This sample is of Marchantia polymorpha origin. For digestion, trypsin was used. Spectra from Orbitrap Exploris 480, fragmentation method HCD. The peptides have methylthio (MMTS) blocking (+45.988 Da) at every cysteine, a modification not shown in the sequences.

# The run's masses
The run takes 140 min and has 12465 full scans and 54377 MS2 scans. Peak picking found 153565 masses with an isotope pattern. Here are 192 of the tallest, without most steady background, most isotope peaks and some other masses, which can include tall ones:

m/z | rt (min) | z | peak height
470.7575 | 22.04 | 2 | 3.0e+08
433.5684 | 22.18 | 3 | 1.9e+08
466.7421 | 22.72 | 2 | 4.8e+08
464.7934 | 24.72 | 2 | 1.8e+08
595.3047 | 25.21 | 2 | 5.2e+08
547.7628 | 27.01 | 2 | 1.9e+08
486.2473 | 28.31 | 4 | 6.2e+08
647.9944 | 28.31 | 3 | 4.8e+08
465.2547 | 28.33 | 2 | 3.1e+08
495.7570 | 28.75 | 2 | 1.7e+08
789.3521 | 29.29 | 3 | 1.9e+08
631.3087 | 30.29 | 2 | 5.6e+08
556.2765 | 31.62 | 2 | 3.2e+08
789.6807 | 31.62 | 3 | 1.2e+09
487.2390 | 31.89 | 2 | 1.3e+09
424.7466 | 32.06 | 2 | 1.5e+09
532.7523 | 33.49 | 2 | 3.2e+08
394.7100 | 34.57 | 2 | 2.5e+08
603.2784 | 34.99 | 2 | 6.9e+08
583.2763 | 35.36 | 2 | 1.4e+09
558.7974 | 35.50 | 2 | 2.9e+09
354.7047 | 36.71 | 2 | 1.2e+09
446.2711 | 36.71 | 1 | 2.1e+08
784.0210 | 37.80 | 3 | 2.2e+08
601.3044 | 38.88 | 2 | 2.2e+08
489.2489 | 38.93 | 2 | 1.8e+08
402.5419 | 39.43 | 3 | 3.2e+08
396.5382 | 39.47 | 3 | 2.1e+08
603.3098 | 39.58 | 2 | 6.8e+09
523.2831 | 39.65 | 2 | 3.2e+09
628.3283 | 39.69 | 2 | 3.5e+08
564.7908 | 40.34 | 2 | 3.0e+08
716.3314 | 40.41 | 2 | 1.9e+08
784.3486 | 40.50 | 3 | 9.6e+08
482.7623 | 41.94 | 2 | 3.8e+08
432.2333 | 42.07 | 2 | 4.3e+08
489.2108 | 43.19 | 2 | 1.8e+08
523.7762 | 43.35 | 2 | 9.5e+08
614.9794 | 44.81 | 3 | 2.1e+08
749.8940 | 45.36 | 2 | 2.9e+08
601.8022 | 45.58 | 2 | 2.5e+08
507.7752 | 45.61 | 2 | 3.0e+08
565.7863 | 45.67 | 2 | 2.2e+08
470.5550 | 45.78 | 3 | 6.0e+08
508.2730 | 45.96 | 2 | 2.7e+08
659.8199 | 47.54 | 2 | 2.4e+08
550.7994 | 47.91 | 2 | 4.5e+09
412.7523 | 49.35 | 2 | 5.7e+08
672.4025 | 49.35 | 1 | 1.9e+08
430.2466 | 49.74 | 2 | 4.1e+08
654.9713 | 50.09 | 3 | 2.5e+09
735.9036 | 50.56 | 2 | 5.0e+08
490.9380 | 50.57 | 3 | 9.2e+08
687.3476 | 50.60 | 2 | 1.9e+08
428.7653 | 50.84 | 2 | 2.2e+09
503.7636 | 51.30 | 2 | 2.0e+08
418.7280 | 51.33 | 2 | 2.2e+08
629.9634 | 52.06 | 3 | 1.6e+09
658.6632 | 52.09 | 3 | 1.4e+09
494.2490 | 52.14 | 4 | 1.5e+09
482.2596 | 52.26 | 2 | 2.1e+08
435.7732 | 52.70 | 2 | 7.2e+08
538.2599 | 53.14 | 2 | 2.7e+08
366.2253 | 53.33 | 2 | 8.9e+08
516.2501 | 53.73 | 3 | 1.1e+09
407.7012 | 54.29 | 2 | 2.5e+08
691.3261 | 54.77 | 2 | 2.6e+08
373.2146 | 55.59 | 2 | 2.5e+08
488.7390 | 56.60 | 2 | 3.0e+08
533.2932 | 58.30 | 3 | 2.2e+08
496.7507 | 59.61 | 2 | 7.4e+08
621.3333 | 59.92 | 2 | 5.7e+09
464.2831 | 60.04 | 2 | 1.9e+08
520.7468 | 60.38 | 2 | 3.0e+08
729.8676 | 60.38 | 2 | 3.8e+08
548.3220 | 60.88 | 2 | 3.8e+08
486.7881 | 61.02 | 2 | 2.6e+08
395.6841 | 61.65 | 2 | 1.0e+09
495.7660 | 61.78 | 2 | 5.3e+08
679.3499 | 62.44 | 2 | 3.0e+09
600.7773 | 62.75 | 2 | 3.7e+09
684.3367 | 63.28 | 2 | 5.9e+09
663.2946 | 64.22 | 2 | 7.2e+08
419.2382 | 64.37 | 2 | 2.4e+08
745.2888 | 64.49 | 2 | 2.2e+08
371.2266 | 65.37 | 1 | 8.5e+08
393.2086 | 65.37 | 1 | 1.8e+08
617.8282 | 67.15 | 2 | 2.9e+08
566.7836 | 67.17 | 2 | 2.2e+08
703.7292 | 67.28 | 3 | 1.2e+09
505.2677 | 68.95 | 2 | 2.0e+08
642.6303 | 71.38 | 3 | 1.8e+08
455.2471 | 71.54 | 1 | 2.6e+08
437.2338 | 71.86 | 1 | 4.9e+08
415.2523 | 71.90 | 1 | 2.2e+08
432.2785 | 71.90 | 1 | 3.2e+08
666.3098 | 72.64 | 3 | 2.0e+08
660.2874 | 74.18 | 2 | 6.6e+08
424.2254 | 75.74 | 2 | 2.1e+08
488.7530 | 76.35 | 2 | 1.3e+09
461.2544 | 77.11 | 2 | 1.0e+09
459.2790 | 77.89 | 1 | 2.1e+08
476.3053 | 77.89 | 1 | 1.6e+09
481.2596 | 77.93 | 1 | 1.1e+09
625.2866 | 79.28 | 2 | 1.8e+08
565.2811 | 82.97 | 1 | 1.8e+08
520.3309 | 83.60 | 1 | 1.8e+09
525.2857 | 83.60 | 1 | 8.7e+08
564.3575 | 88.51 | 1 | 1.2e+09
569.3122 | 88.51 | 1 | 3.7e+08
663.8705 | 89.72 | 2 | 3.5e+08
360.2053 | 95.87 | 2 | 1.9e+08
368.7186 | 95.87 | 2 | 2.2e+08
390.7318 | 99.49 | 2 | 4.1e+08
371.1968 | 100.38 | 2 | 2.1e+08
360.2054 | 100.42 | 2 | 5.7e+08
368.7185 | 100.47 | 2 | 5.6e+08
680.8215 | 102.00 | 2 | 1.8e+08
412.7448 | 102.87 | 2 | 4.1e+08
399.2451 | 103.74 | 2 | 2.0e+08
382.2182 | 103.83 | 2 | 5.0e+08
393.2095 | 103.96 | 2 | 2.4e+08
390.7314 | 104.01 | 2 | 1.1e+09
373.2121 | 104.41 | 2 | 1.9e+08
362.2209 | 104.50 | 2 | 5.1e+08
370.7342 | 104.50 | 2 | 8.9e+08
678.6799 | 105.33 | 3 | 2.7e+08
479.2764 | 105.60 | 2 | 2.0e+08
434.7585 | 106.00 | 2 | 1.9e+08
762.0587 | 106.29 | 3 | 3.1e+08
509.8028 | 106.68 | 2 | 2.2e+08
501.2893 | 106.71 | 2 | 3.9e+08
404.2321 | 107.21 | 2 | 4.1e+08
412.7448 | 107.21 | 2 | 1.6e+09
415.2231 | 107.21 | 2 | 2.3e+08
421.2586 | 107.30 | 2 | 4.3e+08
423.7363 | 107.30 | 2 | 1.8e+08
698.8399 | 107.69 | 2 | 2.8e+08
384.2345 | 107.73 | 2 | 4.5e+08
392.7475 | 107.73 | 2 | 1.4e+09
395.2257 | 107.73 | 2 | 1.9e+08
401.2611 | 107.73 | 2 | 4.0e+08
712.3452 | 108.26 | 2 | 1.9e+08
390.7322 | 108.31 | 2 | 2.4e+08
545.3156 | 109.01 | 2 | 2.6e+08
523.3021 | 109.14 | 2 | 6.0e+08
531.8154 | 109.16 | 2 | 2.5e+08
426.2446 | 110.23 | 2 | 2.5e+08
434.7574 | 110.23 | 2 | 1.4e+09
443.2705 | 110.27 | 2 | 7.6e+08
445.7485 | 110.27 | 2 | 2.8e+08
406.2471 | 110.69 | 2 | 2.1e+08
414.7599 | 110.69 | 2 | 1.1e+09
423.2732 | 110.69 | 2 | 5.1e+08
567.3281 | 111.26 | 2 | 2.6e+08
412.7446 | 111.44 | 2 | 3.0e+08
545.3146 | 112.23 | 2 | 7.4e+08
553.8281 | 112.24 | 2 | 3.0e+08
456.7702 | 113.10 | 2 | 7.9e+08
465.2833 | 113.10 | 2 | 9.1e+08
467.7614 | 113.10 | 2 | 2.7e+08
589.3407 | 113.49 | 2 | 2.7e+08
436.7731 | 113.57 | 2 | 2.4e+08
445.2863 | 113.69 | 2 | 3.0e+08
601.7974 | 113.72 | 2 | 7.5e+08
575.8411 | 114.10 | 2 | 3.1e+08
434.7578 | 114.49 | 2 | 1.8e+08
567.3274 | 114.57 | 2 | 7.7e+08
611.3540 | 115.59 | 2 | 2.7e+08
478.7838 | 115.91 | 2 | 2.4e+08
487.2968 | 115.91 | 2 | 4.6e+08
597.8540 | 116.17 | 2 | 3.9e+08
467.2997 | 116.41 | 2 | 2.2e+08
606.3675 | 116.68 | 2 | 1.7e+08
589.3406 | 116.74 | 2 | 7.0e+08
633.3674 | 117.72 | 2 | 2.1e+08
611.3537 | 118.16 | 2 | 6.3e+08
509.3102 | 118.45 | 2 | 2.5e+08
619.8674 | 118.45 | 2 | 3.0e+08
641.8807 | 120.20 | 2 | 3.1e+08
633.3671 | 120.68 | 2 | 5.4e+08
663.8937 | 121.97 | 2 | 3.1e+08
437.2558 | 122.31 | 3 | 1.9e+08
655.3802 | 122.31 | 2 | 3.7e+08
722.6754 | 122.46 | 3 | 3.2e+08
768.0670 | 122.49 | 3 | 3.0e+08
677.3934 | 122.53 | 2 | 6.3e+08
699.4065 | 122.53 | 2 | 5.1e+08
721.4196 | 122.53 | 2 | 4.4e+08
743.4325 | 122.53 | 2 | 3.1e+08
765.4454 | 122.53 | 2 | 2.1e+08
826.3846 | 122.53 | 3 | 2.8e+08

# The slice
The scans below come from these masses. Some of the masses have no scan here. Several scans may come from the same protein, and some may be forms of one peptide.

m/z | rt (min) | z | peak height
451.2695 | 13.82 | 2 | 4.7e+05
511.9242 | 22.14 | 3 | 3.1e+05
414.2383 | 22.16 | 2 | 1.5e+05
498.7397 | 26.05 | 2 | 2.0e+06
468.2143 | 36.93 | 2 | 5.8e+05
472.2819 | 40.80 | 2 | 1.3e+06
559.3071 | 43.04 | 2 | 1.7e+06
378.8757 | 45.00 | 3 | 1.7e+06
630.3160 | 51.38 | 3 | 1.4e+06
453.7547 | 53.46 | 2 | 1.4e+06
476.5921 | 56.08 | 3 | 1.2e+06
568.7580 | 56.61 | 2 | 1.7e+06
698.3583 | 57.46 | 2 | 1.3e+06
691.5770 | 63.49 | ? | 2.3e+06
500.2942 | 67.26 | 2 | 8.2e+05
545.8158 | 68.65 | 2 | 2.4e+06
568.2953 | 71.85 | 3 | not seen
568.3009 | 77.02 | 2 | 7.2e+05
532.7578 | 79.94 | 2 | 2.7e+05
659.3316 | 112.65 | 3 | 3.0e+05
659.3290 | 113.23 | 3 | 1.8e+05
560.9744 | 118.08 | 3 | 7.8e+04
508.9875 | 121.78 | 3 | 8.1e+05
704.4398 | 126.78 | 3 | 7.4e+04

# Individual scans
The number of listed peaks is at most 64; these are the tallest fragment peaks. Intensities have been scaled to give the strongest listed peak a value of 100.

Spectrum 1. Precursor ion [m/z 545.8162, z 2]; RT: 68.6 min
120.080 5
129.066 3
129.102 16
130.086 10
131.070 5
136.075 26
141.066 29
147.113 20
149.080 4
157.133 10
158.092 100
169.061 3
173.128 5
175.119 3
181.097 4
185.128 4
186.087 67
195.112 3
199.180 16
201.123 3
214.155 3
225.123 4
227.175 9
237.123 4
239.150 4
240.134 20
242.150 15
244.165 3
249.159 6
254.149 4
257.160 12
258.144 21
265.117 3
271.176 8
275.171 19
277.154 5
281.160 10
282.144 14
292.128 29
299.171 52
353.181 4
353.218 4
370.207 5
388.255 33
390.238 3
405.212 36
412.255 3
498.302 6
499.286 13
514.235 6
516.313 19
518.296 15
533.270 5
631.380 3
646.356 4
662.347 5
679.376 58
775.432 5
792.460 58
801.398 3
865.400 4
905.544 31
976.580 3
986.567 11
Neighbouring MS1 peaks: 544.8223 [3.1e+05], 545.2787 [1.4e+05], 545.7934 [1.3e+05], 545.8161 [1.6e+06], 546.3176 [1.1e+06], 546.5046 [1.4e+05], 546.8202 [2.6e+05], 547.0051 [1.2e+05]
Assignments: {"y1-H2O": 129.102, "y1-NH3": 130.086, "Imm-Y": 136.075, "y1": 147.113, "internal-AL-CO": 157.133, "a2": 158.092, "b2-NH3": 169.061, "internal-AL": 185.128, "b2": 186.087, "internal-LL-CO": 199.180, "internal-QL-CO": 214.155, "internal-LL": 227.175, "internal-QL": 242.150, "internal-LY-CO": 249.159, "y2-H2O": 257.160, "y2-NH3": 258.144, "a3": 271.176, "y2": 275.171, "internal-LY": 277.154, "b3-H2O": 281.160, "b3-NH3": 282.144, "internal-YQ": 292.128, "b3": 299.171, "internal-QLQ": 370.207, "y3": 388.255, "internal-LLY": 390.238, "internal-LYQ": 405.212, "b4": 412.255, "y4-H2O": 498.302, "y4-NH3": 499.286, "y4": 516.313, "internal-LLYQ": 518.296, "internal-YQLQ": 533.270, "y5-NH3": 662.347, "y5": 679.376, "y6-NH3": 775.432, "y6": 792.460, "y7": 905.544, "y8": 976.580}
Peptide candidates:
1. NALLYQLQK [0.99]

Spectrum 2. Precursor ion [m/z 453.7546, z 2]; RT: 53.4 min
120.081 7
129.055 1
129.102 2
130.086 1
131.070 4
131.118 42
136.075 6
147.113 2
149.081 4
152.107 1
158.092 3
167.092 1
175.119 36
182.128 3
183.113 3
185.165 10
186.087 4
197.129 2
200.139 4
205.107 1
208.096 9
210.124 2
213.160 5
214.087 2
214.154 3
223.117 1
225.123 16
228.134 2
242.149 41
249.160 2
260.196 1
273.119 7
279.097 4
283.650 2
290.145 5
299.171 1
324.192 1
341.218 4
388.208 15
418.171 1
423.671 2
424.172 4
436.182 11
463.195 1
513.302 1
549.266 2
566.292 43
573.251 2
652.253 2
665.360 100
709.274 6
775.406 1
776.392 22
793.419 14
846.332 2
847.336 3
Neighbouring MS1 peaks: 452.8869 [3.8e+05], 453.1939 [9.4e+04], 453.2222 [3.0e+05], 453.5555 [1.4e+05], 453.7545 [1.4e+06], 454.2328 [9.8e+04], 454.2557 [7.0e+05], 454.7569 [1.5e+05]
Assignments: {"Imm-Y": 136.075, "y1-NH3": 158.092, "y1": 175.119, "internal-VI-CO": 185.165, "internal-QV-CO": 200.139, "internal-VI": 213.160, "a2": 214.154, "b2-NH3": 225.123, "internal-QV": 228.134, "b2": 242.149, "y2-NH3": 273.119, "internal-YD": 279.097, "y4++": 283.650, "y2": 290.145, "b3-NH3": 324.192, "b3": 341.218, "y6-H2O++": 388.208, "y3-NH3": 436.182, "y4-NH3": 549.266, "y4": 566.292, "y5": 665.360, "y6-H2O": 775.406, "y6-NH3": 776.392, "y6": 793.419}
Peptide candidates:
1. LQVIYDR [0.85]

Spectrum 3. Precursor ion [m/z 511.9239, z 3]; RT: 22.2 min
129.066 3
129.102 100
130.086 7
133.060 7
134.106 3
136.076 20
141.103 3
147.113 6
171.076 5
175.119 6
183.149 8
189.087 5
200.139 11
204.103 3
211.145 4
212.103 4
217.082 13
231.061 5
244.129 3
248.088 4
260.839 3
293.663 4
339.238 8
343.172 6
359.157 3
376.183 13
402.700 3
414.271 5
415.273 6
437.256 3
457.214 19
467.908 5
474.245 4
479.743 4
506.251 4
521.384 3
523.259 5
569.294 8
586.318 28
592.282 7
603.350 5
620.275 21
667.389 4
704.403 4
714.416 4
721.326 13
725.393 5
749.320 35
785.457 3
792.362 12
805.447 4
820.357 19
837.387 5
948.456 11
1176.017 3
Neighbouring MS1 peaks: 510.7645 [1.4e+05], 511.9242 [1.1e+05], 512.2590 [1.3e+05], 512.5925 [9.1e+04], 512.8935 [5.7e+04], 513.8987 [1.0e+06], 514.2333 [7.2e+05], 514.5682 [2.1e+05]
Assignments: {"y1": 133.060, "Imm-Y": 136.076, "internal-PI-CO": 183.149, "internal-AK": 200.139, "internal-PI": 211.145, "y2-NH3": 231.061, "internal-KD": 244.129, "y2": 248.088, "y5++": 293.663, "internal-KPI": 339.238, "b3": 343.172, "y3-NH3": 359.157, "y3": 376.183, "b5": 457.214, "precursor-NH3+++": 506.251, "b10++": 523.259, "y5-NH3": 569.294, "y5": 586.318, "a6": 592.282, "b6": 620.275, "y6": 714.416, "a7": 721.326, "b7": 749.320, "y7": 785.457, "a8": 792.362, "b8": 820.357, "b9": 948.456}
Peptide candidates:
1. RADGGYEAKPIKDN [0.99]

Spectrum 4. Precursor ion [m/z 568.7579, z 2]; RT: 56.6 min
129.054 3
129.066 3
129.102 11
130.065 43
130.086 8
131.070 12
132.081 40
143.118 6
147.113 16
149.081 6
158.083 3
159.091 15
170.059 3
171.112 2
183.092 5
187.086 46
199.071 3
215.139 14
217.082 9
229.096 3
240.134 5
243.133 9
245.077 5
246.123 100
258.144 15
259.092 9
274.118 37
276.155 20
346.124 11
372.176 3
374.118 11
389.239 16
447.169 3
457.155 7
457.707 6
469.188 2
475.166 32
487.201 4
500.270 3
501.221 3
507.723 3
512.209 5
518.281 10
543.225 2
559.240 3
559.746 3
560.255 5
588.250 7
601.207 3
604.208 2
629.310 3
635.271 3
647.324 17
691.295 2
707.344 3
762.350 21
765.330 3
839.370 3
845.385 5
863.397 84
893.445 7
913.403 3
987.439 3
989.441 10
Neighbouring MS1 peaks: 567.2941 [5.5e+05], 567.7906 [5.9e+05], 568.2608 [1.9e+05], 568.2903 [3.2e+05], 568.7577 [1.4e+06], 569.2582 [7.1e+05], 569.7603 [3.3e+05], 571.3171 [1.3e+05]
Assignments: {"y1-H2O": 129.102, "y1-NH3": 130.086, "y1": 147.113, "Imm-W": 159.091, "internal-TD-H2O": 199.071, "internal-EI-CO": 215.139, "internal-TD": 217.082, "internal-EI": 243.133, "internal-DE": 245.077, "a2": 246.123, "y2-H2O": 258.144, "internal-EE": 259.092, "b2": 274.118, "y2": 276.155, "internal-TDE": 346.124, "internal-EEI": 372.176, "internal-DEE": 374.118, "y3": 389.239, "internal-TDEE": 475.166, "internal-DEEI": 487.201, "y4-H2O": 500.270, "internal-EEIE": 501.221, "y4": 518.281, "y5-H2O": 629.310, "y5": 647.324, "y6": 762.350, "y7-H2O": 845.385, "y7": 863.397}
Peptide candidates:
1. SWTDEEIEK [0.99]

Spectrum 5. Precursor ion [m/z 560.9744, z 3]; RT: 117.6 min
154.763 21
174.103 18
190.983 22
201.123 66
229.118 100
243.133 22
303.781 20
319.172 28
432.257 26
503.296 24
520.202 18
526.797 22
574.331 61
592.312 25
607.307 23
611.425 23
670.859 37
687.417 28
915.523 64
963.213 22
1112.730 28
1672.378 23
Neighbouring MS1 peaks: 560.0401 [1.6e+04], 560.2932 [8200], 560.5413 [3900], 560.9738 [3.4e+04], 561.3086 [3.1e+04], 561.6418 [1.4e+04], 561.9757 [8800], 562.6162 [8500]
Assignments: {"a2": 201.123, "b2": 229.118, "internal-EL": 243.133, "y3": 319.172, "y4": 432.257, "y5": 503.296, "y10++": 526.797, "y6": 574.331, "y11++": 592.312, "y7": 687.417, "y9": 915.523}
Peptide candidates:
1. VELVGMHDLLAAIGSR [0.99]

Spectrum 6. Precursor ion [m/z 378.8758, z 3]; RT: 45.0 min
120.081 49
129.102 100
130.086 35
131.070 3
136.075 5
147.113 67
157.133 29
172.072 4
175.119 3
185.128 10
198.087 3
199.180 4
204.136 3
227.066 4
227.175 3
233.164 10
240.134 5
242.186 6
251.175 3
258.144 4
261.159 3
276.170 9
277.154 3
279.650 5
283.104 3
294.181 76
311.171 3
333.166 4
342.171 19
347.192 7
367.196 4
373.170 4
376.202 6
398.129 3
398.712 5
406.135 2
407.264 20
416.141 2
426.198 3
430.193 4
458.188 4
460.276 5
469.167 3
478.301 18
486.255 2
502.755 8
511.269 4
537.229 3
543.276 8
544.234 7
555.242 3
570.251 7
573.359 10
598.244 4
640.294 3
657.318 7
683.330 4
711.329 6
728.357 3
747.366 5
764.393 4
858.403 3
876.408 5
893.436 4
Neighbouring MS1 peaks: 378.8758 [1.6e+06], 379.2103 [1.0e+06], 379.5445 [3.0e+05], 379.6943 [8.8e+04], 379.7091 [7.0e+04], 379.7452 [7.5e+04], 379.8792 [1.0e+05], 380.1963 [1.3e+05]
Assignments: {"Imm-F": 120.081, "y1-H2O": 129.102, "y1-NH3": 130.086, "y1": 147.113, "internal-AL-CO": 157.133, "internal-GN": 172.072, "internal-AL": 185.128, "y3++": 204.136, "internal-LF-CO": 233.164, "internal-KE-H2O": 240.134, "b2": 242.186, "internal-KE": 258.144, "internal-LF": 261.159, "y2-H2O": 276.170, "y2-NH3": 277.154, "y2": 294.181, "internal-KED": 373.170, "y3": 407.264, "internal-EDGN": 416.141, "internal-KEDG": 430.193, "y4": 478.301, "b4": 486.255, "y9-NH3++": 502.755, "y9++": 511.269, "b5": 543.276, "b6-NH3": 640.294, "b6": 657.318, "b7-NH3": 711.329, "b7": 728.357, "y7-NH3": 747.366, "y7": 764.393, "y8-NH3": 876.408, "y8": 893.436}
Peptide candidates:
1. LKEDGNALFK [0.99]

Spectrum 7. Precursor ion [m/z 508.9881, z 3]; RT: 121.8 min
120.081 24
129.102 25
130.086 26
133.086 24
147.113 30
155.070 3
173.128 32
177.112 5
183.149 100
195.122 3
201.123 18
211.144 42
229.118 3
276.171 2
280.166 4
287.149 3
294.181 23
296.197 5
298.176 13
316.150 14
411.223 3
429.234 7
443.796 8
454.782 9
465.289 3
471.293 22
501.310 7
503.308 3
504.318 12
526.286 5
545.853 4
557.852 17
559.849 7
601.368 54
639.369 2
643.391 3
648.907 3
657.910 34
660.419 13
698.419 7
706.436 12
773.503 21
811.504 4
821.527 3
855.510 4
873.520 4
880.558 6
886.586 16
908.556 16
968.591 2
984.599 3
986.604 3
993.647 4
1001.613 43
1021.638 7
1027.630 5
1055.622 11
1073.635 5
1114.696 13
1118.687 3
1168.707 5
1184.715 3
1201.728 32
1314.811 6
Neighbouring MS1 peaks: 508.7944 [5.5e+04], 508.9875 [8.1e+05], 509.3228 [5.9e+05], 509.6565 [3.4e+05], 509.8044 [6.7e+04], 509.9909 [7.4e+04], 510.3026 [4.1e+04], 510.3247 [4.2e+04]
Assignments: {"Imm-F": 120.081, "y1-H2O": 129.102, "y1-NH3": 130.086, "y1": 147.113, "internal-LS-CO": 173.128, "a2": 183.149, "internal-LS": 201.123, "b2": 211.144, "internal-LD": 229.118, "y2-H2O": 276.171, "internal-PLS-H2O": 280.166, "y2": 294.181, "internal-PLS": 298.176, "internal-SLD": 316.150, "internal-LSLD": 429.234, "y7++": 443.796, "y12+++": 471.293, "y8++": 501.310, "precursor-NH3+++": 503.308, "y4": 504.318, "internal-PLSLD": 526.286, "y9++": 557.852, "b10++": 559.849, "y10++": 601.368, "b6": 639.369, "y5-NH3": 643.391, "y11-H2O++": 648.907, "y11++": 657.910, "y5": 660.419, "y12++": 706.436, "y6": 773.503, "y7": 886.586, "a9": 993.647, "y8": 1001.613, "b9": 1021.638, "y9": 1114.696, "b10": 1118.687, "y10": 1201.728, "y11": 1314.811}
Peptide candidates:
1. LPLSLDLLRPIFK [0.99]

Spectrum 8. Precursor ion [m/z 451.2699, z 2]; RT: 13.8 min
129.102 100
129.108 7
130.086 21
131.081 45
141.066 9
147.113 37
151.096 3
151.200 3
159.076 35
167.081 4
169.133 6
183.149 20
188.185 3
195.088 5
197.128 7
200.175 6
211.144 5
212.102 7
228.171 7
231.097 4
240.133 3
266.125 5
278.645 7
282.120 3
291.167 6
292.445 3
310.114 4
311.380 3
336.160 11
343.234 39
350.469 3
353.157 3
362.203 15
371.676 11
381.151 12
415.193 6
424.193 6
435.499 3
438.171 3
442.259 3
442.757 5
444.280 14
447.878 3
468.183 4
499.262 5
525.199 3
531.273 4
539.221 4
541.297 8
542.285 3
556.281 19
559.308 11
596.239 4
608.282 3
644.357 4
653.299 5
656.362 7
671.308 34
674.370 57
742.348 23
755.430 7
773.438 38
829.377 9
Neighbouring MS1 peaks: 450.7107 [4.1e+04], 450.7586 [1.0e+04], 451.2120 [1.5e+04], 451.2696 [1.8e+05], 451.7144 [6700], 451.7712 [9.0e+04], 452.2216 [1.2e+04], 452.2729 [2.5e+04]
Assignments: {"y1-H2O": 129.102, "y1-NH3": 130.086, "y1": 147.113, "a2": 200.175, "b2-NH3": 211.144, "b2": 228.171, "y3": 343.234, "precursor-NH3++": 442.757, "y4": 444.280, "b5-H2O": 541.297, "b5-NH3": 542.285, "b5": 559.308, "b6": 656.362, "y6": 674.370, "b7": 755.430, "y7": 773.438}
Peptide candidates:
1. KVTETPVK [0.99]

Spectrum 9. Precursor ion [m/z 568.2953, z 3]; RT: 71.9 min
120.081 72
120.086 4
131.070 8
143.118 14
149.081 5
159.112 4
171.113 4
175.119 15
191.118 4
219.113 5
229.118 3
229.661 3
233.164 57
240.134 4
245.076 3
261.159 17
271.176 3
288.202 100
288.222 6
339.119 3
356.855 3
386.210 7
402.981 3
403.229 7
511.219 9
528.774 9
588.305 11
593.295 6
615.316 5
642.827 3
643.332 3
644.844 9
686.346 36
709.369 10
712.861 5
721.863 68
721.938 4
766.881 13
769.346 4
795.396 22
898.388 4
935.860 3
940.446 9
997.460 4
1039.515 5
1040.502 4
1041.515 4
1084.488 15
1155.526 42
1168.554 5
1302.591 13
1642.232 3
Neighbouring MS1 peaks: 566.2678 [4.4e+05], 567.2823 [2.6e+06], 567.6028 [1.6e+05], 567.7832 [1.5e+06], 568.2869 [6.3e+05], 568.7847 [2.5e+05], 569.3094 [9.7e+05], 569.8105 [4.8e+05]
Assignments: {"Imm-F": 120.081, "y1": 175.119, "internal-FA-CO": 191.118, "internal-FA": 219.113, "internal-VE": 229.118, "a2": 233.164, "b2": 261.159, "y2-NH3": 271.176, "y2": 288.202, "y6++": 386.210, "y3": 403.229, "y9++": 528.774, "y10++": 593.295, "y11++": 642.827, "y11++ M+1": 643.332, "y12++": 686.346, "y13-H2O++": 712.861, "y13++": 721.863, "y14++": 795.396, "y8-NH3": 940.446, "y9-NH3": 1039.515, "y10-NH3": 1168.554}
Peptide candidates:
1. LFASVEVGERPDDLR [0.99]

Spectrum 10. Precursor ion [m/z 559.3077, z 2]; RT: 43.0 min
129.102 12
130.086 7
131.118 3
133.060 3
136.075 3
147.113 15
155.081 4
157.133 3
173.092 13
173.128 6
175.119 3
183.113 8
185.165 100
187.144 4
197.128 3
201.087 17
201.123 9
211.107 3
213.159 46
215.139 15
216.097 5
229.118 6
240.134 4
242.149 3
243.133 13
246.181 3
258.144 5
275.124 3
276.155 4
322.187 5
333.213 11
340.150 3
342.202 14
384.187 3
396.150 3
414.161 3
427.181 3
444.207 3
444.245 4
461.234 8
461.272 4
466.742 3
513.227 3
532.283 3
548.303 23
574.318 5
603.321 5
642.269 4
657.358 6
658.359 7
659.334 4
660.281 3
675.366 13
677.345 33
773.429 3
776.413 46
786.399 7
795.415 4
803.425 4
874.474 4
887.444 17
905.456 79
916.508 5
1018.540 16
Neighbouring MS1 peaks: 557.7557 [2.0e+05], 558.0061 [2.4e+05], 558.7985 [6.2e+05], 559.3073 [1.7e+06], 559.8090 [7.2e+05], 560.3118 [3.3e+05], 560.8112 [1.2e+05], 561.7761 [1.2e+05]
Assignments: {"y1-H2O": 129.102, "y1-NH3": 130.086, "y1": 147.113, "a2": 185.165, "internal-EV-CO": 201.123, "internal-EV-H2O": 211.107, "b2": 213.159, "internal-LE-CO": 215.139, "internal-SQ": 216.097, "internal-EV": 229.118, "internal-LE": 243.133, "y2": 246.181, "y3": 333.213, "b3": 342.202, "internal-VESQ": 444.207, "y4-NH3": 444.245, "y4": 461.272, "y5": 548.303, "y6-H2O": 659.334, "y6": 677.345, "y7": 776.413, "y8-H2O": 887.444, "y8": 905.456, "y9": 1018.540}
Peptide candidates:
1. VLEVESQSVK [0.99]

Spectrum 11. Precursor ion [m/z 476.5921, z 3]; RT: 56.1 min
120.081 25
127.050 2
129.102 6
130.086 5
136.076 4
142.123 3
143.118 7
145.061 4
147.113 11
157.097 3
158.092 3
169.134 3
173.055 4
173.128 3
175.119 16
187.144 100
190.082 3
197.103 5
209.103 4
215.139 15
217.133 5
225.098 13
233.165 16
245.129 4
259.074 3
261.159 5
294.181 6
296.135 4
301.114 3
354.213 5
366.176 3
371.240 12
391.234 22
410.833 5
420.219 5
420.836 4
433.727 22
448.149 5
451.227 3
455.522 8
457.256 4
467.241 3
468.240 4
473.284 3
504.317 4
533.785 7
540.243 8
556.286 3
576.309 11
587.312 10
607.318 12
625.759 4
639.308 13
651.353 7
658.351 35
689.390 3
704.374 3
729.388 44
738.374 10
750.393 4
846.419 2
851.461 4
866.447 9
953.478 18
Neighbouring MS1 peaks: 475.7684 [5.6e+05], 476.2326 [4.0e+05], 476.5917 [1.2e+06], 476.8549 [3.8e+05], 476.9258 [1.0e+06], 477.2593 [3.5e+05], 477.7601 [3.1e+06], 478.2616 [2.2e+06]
Assignments: {"Imm-F": 120.081, "y1-NH3": 158.092, "y1": 175.119, "a2": 187.144, "internal-SH-CO": 197.103, "internal-HA": 209.103, "b2": 215.139, "internal-SH": 225.098, "internal-LF-CO": 233.165, "internal-LF": 261.159, "internal-SHA": 296.135, "y3-NH3": 354.213, "y3": 371.240, "y8++": 433.727, "y9-H2O++": 468.240, "y10++": 533.785, "y5": 587.312, "y11++": 607.318, "y6": 658.351, "y7": 729.388, "y8": 866.447, "y9": 953.478}
Peptide candidates:
1. TLFLSHAASEPVR [0.99]

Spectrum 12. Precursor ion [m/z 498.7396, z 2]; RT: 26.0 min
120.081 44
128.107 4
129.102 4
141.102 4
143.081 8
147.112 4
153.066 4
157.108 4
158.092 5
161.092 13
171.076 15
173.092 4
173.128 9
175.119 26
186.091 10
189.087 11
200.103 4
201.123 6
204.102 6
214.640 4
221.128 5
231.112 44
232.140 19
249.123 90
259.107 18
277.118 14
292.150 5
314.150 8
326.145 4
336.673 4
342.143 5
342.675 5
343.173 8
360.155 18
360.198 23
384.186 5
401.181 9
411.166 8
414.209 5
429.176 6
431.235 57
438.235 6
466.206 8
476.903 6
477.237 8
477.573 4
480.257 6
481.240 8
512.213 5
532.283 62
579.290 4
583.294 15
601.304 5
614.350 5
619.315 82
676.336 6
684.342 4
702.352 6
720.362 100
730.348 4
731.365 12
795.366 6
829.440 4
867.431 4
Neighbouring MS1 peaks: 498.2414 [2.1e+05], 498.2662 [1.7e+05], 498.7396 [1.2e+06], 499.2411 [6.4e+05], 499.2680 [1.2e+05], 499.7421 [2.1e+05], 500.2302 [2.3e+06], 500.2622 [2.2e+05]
Assignments: {"Imm-F": 120.081, "y1-H2O": 157.108, "y1-NH3": 158.092, "internal-TS-CO": 161.092, "internal-TS-H2O": 171.076, "internal-TA": 173.092, "y1": 175.119, "internal-TS": 189.087, "internal-AQ": 200.103, "y2": 232.140, "a2": 249.123, "b2-H2O": 259.107, "b2": 277.118, "y3-NH3": 343.173, "b3-H2O": 360.155, "y3": 360.198, "y4-NH3": 414.209, "y4": 431.235, "y5": 532.283, "y6-H2O": 601.304, "y6": 619.315, "y7-H2O": 702.352, "y7": 720.362, "y8": 867.431}
Peptide candidates:
1. EFTSTAQGR [0.99]

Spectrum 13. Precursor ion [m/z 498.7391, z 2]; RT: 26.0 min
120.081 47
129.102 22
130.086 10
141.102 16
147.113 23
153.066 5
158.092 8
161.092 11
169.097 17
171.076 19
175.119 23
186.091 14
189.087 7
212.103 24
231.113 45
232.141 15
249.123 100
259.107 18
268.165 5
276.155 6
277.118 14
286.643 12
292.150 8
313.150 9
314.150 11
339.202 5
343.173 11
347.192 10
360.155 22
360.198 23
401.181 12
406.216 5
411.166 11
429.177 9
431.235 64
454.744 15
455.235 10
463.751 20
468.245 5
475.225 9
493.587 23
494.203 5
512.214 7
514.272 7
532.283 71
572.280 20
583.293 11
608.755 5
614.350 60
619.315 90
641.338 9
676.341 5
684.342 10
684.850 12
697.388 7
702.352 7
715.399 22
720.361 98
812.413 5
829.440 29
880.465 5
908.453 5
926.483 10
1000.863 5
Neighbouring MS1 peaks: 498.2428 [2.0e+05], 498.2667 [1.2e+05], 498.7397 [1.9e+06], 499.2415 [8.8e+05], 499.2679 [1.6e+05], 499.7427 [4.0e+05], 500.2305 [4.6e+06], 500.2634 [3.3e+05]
Same precursor as scan 12 and at about the same time. Shared peaks include that scan's b2, y1, y2, y3, y4, y5, y6 and y7.
Assignments: {"Imm-F": 120.081, "y1-NH3": 158.092, "internal-TS-CO": 161.092, "internal-TS-H2O": 171.076, "y1": 175.119, "internal-TS": 189.087, "y2": 232.141, "a2": 249.123, "b2-H2O": 259.107, "b2": 277.118, "y3-NH3": 343.173, "b3-H2O": 360.155, "y3": 360.198, "y4": 431.235, "y5-H2O": 514.272, "y5": 532.283, "y6": 619.315, "y7-H2O": 702.352, "y7": 720.361}
Peptide candidates:
1. EFTSTAQGR [0.99]

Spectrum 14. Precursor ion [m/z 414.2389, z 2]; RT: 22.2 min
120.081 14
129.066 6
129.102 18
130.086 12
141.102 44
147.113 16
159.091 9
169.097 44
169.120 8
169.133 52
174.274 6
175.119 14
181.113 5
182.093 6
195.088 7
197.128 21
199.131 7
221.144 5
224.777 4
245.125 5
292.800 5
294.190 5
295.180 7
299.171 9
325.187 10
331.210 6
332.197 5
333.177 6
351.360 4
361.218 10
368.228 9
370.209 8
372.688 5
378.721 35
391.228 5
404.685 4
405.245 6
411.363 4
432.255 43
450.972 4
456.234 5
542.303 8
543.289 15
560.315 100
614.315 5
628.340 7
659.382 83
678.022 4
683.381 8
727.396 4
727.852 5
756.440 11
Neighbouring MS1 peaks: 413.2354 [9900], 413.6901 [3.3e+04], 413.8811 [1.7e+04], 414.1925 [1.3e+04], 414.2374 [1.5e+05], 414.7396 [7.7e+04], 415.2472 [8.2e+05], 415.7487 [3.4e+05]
Assignments: {"a2": 141.102, "b2": 169.097, "internal-PV-CO": 169.133, "y1": 175.119, "internal-PV": 197.128, "y2-NH3": 245.125, "internal-VQA": 299.171, "internal-PVQ": 325.187, "y3": 361.218, "y7-NH3++": 370.209, "y7++": 378.721, "y4": 432.255, "y5-H2O": 542.303, "y5-NH3": 543.289, "y5": 560.315, "y6": 659.382, "y7": 756.440}
Peptide candidates:
1. APVQAVSR [0.99]

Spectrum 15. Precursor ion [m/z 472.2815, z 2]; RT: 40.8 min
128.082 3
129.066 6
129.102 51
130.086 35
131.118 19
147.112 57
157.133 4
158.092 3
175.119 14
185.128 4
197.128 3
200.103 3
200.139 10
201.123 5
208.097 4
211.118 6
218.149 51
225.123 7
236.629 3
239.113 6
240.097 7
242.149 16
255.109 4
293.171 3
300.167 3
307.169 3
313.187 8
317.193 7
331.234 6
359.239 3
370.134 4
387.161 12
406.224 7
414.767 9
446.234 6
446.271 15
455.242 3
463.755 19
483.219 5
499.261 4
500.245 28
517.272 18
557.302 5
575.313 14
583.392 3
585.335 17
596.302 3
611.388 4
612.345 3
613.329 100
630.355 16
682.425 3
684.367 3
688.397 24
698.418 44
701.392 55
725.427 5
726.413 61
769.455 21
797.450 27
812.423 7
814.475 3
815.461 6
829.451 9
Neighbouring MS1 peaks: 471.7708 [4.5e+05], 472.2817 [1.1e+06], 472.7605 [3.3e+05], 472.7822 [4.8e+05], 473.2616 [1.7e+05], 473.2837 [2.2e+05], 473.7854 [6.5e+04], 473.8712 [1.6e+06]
Assignments: {"y1-H2O": 129.102, "y1-NH3": 130.086, "y1": 147.112, "internal-IA-CO": 157.133, "internal-IA": 185.128, "y2-H2O": 200.139, "y2-NH3": 201.123, "y2": 218.149, "b2-NH3": 255.109, "b5++": 307.169, "y3": 331.234, "b3-NH3": 370.134, "b3": 387.161, "y7++": 414.767, "b4-NH3": 483.219, "b4": 500.245, "a5": 585.335, "b5-NH3": 596.302, "b5": 613.329, "a6": 698.418, "b6": 726.413, "a7": 769.455, "b7": 797.450}
Peptide candidates:
1. DRDILIAK [0.99]

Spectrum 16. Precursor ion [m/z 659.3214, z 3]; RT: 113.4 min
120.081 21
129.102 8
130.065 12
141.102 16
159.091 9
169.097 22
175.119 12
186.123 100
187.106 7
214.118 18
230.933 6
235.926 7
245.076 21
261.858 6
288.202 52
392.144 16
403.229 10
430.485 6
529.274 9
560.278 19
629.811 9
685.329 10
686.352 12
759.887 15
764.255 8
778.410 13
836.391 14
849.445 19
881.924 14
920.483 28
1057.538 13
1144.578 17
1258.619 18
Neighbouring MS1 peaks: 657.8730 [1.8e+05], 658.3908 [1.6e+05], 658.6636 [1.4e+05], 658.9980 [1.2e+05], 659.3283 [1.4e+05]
Assignments: {"Imm-F": 120.081, "y1": 175.119, "a2": 186.123, "b2": 214.118, "internal-DE": 245.076, "y2": 288.202, "internal-DEF": 392.144, "y3": 403.229, "y9++": 529.274, "y11++": 629.811, "y12++": 686.352, "y13++": 759.887, "y6": 778.410, "y7": 849.445, "y15++": 881.924, "y8": 920.483, "y9": 1057.538, "y10": 1144.578, "y11": 1258.619}
Peptide candidates:
1. NVDEFLNSHAAFLDDLR [0.99]

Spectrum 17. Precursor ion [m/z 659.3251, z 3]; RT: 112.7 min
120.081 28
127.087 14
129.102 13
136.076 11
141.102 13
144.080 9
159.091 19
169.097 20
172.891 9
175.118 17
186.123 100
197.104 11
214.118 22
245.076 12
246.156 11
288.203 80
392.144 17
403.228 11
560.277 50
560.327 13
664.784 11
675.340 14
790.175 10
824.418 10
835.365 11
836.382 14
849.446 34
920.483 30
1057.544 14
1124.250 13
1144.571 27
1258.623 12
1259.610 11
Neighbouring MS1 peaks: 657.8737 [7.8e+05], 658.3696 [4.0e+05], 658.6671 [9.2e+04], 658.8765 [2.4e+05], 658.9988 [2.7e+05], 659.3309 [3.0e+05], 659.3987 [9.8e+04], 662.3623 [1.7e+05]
The same precursor as scan 16. Recurring here: scan 16's y1, y2, y3, y7, y8, y9, y10 and y11.
Assignments: {"Imm-F": 120.081, "y1": 175.118, "a2": 186.123, "b2": 214.118, "internal-DE": 245.076, "y2": 288.203, "internal-DEF": 392.144, "y3": 403.228, "y14++": 824.418, "y7": 849.446, "y8": 920.483, "y9": 1057.544, "y10": 1144.571, "y11": 1258.623}
Peptide candidates:
1. NVDEFLNSHAAFLDDLR [0.90]

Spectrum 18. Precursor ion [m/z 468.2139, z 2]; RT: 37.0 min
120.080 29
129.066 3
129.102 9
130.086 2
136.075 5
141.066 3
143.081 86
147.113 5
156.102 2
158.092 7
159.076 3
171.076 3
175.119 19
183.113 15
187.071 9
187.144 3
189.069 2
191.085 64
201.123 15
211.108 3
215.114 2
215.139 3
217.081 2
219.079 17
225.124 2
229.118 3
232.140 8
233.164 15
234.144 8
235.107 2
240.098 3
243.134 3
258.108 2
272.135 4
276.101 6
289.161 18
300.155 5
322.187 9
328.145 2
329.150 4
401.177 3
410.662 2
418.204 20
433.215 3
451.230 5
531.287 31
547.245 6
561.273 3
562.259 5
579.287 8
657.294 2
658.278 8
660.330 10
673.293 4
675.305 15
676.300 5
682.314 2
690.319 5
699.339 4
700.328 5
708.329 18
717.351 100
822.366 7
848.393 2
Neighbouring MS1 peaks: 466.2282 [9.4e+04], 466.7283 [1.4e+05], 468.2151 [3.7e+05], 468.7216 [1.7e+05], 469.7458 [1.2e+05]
Assignments: {"y1-NH3": 158.092, "internal-GE-CO": 159.076, "y1": 175.119, "internal-GE": 187.071, "internal-MG": 189.069, "a2": 191.085, "y2-NH3": 215.114, "internal-EL-CO": 215.139, "b2": 219.079, "internal-EL-H2O": 225.124, "y2": 232.140, "internal-EL": 243.134, "y3-NH3": 272.135, "b3": 276.101, "y3": 289.161, "internal-GEL": 300.155, "y4-NH3": 401.177, "y4": 418.204, "y5": 531.287, "y6": 660.330, "y7-H2O": 699.339, "y7-NH3": 700.328, "y7": 717.351, "y8": 848.393}
Peptide candidates:
1. SMGELEGGR [0.99]

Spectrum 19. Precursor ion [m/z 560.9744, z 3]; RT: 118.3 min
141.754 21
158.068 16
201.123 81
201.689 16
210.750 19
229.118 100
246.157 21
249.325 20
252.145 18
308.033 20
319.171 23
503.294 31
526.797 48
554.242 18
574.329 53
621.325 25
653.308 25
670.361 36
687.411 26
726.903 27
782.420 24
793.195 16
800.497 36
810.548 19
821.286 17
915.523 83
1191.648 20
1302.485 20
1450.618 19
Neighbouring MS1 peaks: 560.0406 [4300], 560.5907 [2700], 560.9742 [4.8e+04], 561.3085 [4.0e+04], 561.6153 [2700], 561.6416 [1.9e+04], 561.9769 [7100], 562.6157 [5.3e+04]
Same precursor as scan 5. The peaks in common include that scan's b2, y3, y5, y6, y7, y9 and y10++.
Assignments: {"a2": 201.123, "b2": 229.118, "y3": 319.171, "y5": 503.294, "y10++": 526.797, "y6": 574.329, "y13++": 670.361, "y7": 687.411, "y14++": 726.903, "y15-H2O++": 782.420, "y8": 800.497, "y9": 915.523}
Peptide candidates:
1. VELVGMHDLLAAIGSR [0.99]

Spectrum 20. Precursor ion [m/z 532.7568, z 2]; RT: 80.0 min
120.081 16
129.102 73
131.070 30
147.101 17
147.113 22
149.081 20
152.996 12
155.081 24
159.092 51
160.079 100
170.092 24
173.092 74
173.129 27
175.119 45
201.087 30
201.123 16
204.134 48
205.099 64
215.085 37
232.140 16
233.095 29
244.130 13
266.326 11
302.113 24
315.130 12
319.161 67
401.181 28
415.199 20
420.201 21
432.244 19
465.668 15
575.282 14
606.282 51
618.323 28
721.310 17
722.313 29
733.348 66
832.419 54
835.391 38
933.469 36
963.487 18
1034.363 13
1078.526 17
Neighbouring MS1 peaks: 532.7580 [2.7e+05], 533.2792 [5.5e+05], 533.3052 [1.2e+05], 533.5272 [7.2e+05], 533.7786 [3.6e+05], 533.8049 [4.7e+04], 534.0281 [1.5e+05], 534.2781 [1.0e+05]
Assignments: {"y1-H2O": 129.102, "y1": 147.113, "Imm-W": 159.092, "y2": 204.134, "a2": 205.099, "b2-H2O": 215.085, "b2": 233.095, "y3": 319.161, "internal-VDW": 401.181, "internal-DWI": 415.199, "y4": 432.244, "y5": 618.323, "y6": 733.348, "y7": 832.419, "y8": 933.469}
Peptide candidates:
1. MTVDWIDGK [0.99]

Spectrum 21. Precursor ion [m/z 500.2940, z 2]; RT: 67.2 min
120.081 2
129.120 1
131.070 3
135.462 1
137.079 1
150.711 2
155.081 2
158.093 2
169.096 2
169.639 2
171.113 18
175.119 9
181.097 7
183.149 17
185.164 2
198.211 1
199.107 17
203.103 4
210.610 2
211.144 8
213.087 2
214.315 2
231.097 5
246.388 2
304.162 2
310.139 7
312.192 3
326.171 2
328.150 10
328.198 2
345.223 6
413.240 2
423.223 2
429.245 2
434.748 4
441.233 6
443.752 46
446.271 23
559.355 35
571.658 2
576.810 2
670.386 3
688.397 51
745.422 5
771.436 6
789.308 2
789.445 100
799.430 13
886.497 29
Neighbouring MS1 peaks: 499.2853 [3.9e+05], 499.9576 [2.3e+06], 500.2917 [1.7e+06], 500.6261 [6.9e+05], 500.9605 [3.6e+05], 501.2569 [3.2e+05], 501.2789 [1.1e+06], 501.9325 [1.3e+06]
Assignments: {"y1-NH3": 158.093, "internal-GL": 171.113, "y1": 175.119, "internal-PT-H2O": 181.097, "a2": 183.149, "internal-PT": 199.107, "internal-TE-CO": 203.103, "b2": 211.144, "internal-TE-H2O": 213.087, "internal-TE": 231.097, "internal-PTE-H2O": 310.139, "b3": 312.192, "internal-PTE": 328.150, "y3-NH3": 328.198, "y3": 345.223, "a4": 413.240, "b4-H2O": 423.223, "y4-NH3": 429.245, "y8-H2O++": 434.748, "b4": 441.233, "y8++": 443.752, "y4": 446.271, "y5": 559.355, "y6-H2O": 670.386, "y6": 688.397, "y7-H2O": 771.436, "y7": 789.445, "y8": 886.497}
Peptide candidates:
1. LPTEITGLR [0.99]

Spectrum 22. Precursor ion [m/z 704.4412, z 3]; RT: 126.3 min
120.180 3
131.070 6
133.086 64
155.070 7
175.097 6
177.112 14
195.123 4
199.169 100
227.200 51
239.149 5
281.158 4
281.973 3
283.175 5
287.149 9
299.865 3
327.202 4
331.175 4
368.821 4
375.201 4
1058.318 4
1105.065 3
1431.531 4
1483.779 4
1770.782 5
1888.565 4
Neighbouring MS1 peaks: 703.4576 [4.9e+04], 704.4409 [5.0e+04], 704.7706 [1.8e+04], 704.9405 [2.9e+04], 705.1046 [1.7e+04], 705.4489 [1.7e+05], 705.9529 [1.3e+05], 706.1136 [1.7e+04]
Assignments: -
Peptide candidates: no confident match

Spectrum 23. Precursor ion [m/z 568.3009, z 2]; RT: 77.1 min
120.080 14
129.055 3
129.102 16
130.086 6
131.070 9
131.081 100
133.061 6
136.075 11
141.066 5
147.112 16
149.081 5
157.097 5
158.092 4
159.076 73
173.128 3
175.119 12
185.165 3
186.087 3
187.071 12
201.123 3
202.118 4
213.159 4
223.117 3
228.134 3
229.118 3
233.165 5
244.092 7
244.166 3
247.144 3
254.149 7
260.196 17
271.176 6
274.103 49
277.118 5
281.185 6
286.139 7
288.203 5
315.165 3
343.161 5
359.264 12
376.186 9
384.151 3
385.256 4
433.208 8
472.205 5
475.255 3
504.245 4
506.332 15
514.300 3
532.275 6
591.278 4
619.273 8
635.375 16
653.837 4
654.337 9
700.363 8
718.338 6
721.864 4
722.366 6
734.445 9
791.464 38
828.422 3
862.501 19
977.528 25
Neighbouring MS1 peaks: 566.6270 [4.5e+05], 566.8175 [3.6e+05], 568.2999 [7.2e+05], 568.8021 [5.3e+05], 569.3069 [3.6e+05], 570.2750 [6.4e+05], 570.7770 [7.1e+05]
Assignments: {"Imm-F": 120.080, "y1-H2O": 129.102, "y1-NH3": 130.086, "a2": 131.081, "b2-H2O": 141.066, "y1": 147.112, "internal-GV": 157.097, "b2": 159.076, "internal-VL-CO": 185.165, "internal-AD": 187.071, "internal-VE-CO": 201.123, "internal-VL": 213.159, "internal-AGV": 228.134, "internal-VE": 229.118, "internal-DAG": 244.092, "internal-FV": 247.144, "y2": 260.196, "b3": 274.103, "internal-EF": 277.118, "internal-GVE": 286.139, "internal-DAGV": 343.161, "y3": 359.264, "internal-VEF": 376.186, "b5-H2O": 384.151, "internal-GVEF": 433.208, "internal-VEFV": 475.255, "y4": 506.332, "y5": 635.375, "y6": 734.445, "y7": 791.464, "y8": 862.501, "y9": 977.528}
Peptide candidates:
1. SADAGVEFVLK [0.99]

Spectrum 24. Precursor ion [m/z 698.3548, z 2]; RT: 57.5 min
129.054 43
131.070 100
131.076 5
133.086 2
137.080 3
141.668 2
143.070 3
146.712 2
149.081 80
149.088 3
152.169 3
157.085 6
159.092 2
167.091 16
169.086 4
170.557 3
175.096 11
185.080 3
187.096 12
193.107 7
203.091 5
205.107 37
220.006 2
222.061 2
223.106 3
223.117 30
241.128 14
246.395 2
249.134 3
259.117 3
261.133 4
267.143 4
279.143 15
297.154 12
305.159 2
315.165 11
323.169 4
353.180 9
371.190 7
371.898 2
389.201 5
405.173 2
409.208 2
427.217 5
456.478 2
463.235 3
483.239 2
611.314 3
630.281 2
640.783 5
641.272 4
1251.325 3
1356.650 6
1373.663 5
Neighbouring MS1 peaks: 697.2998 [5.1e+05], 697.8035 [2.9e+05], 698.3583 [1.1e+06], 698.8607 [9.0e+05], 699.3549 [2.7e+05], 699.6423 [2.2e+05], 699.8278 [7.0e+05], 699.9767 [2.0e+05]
Assignments: -
Peptide candidates: not identified

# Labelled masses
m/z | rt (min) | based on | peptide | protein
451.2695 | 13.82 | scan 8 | KVTETPVK | Uncharacterized protein (A0A176VGT0)
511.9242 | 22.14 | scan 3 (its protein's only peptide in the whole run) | RADGGYEAKPIKDN | Fatty acid hydroxylase domain-containing protein (A0A176WDW7) (rests on one peptide)
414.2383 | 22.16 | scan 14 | APVQAVSR | Plant synaptotagmin (A0AAF6BBM6)
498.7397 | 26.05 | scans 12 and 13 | EFTSTAQGR | Uncharacterized protein (A0A176VGT0)
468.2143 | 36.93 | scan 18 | SMGELEGGR | Uncharacterized protein (A0A176VGT0)
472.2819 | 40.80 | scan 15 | DRDILIAK | Plant synaptotagmin (A0AAF6BBM6)
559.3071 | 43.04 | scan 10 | VLEVESQSVK | peptidylprolyl isomerase (A0A176W7I9)
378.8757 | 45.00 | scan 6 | LKEDGNALFK | peptidylprolyl isomerase (A0A176W7I9)
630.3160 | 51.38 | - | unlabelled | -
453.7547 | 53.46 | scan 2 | LQVIYDR | Uncharacterized protein (A0A176VGT0)
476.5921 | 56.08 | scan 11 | TLFLSHAASEPVR | Uncharacterized protein (A0A176VGT0)
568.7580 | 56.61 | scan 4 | SWTDEEIEK | Pectinesterase (A0A176VVN6)
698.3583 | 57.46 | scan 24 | unlabelled | -
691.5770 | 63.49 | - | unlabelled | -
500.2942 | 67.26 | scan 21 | LPTEITGLR | Uncharacterized protein (A0A176VGT0)
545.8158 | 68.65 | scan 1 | NALLYQLQK | Uncharacterized protein (A0A176VGT0)
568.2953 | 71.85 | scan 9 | LFASVEVGERPDDLR | Uncharacterized protein (A0A176VGT0)
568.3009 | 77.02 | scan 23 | SADAGVEFVLK | peptidylprolyl isomerase (A0A176W7I9)
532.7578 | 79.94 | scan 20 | MTVDWIDGK | Pectinesterase (A0A176VVN6)
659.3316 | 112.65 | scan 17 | NVDEFLNSHAAFLDDLR | Uncharacterized protein (A0A176VGT0)
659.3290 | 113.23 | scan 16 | NVDEFLNSHAAFLDDLR | Uncharacterized protein (A0A176VGT0)
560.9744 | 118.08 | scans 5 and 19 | VELVGMHDLLAAIGSR | Uncharacterized protein (A0A176VGT0)
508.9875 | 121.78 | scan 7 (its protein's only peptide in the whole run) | LPLSLDLLRPIFK | Hyccin (A0A176WPQ9) (rests on one peptide)
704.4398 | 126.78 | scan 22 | unlabelled | -

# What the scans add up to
- Scans 1, 2, 5, 8, 9, 11, 12, 13, 16, 17, 18, 19 and 21: 10 peptides of Uncharacterized protein (AXG93_3818s1270, A0A176VGT0). These scans cover residues 27-35, 107-123, 125-132, 349-363, 379-396, 476-488, 556-562, 630-645 and 1019-1027 of its 1081 residues.
- Scans 4 and 20: 2 peptides of Pectinesterase (AXG93_2931s1060, A0A176VVN6). These scans cover residues 31-39 and 359-367 of its 375 residues.
- Scans 6, 10 and 23: 3 peptides of peptidylprolyl isomerase (AXG93_2490s1560, A0A176W7I9). These scans cover residues 198-208, 409-418 and 481-490 of its 579 residues.
- Scans 14 and 15: 2 peptides of Plant synaptotagmin (Mp_4g19570, A0AAF6BBM6). These scans cover residues 303-310 and 831-838 of its 850 residues.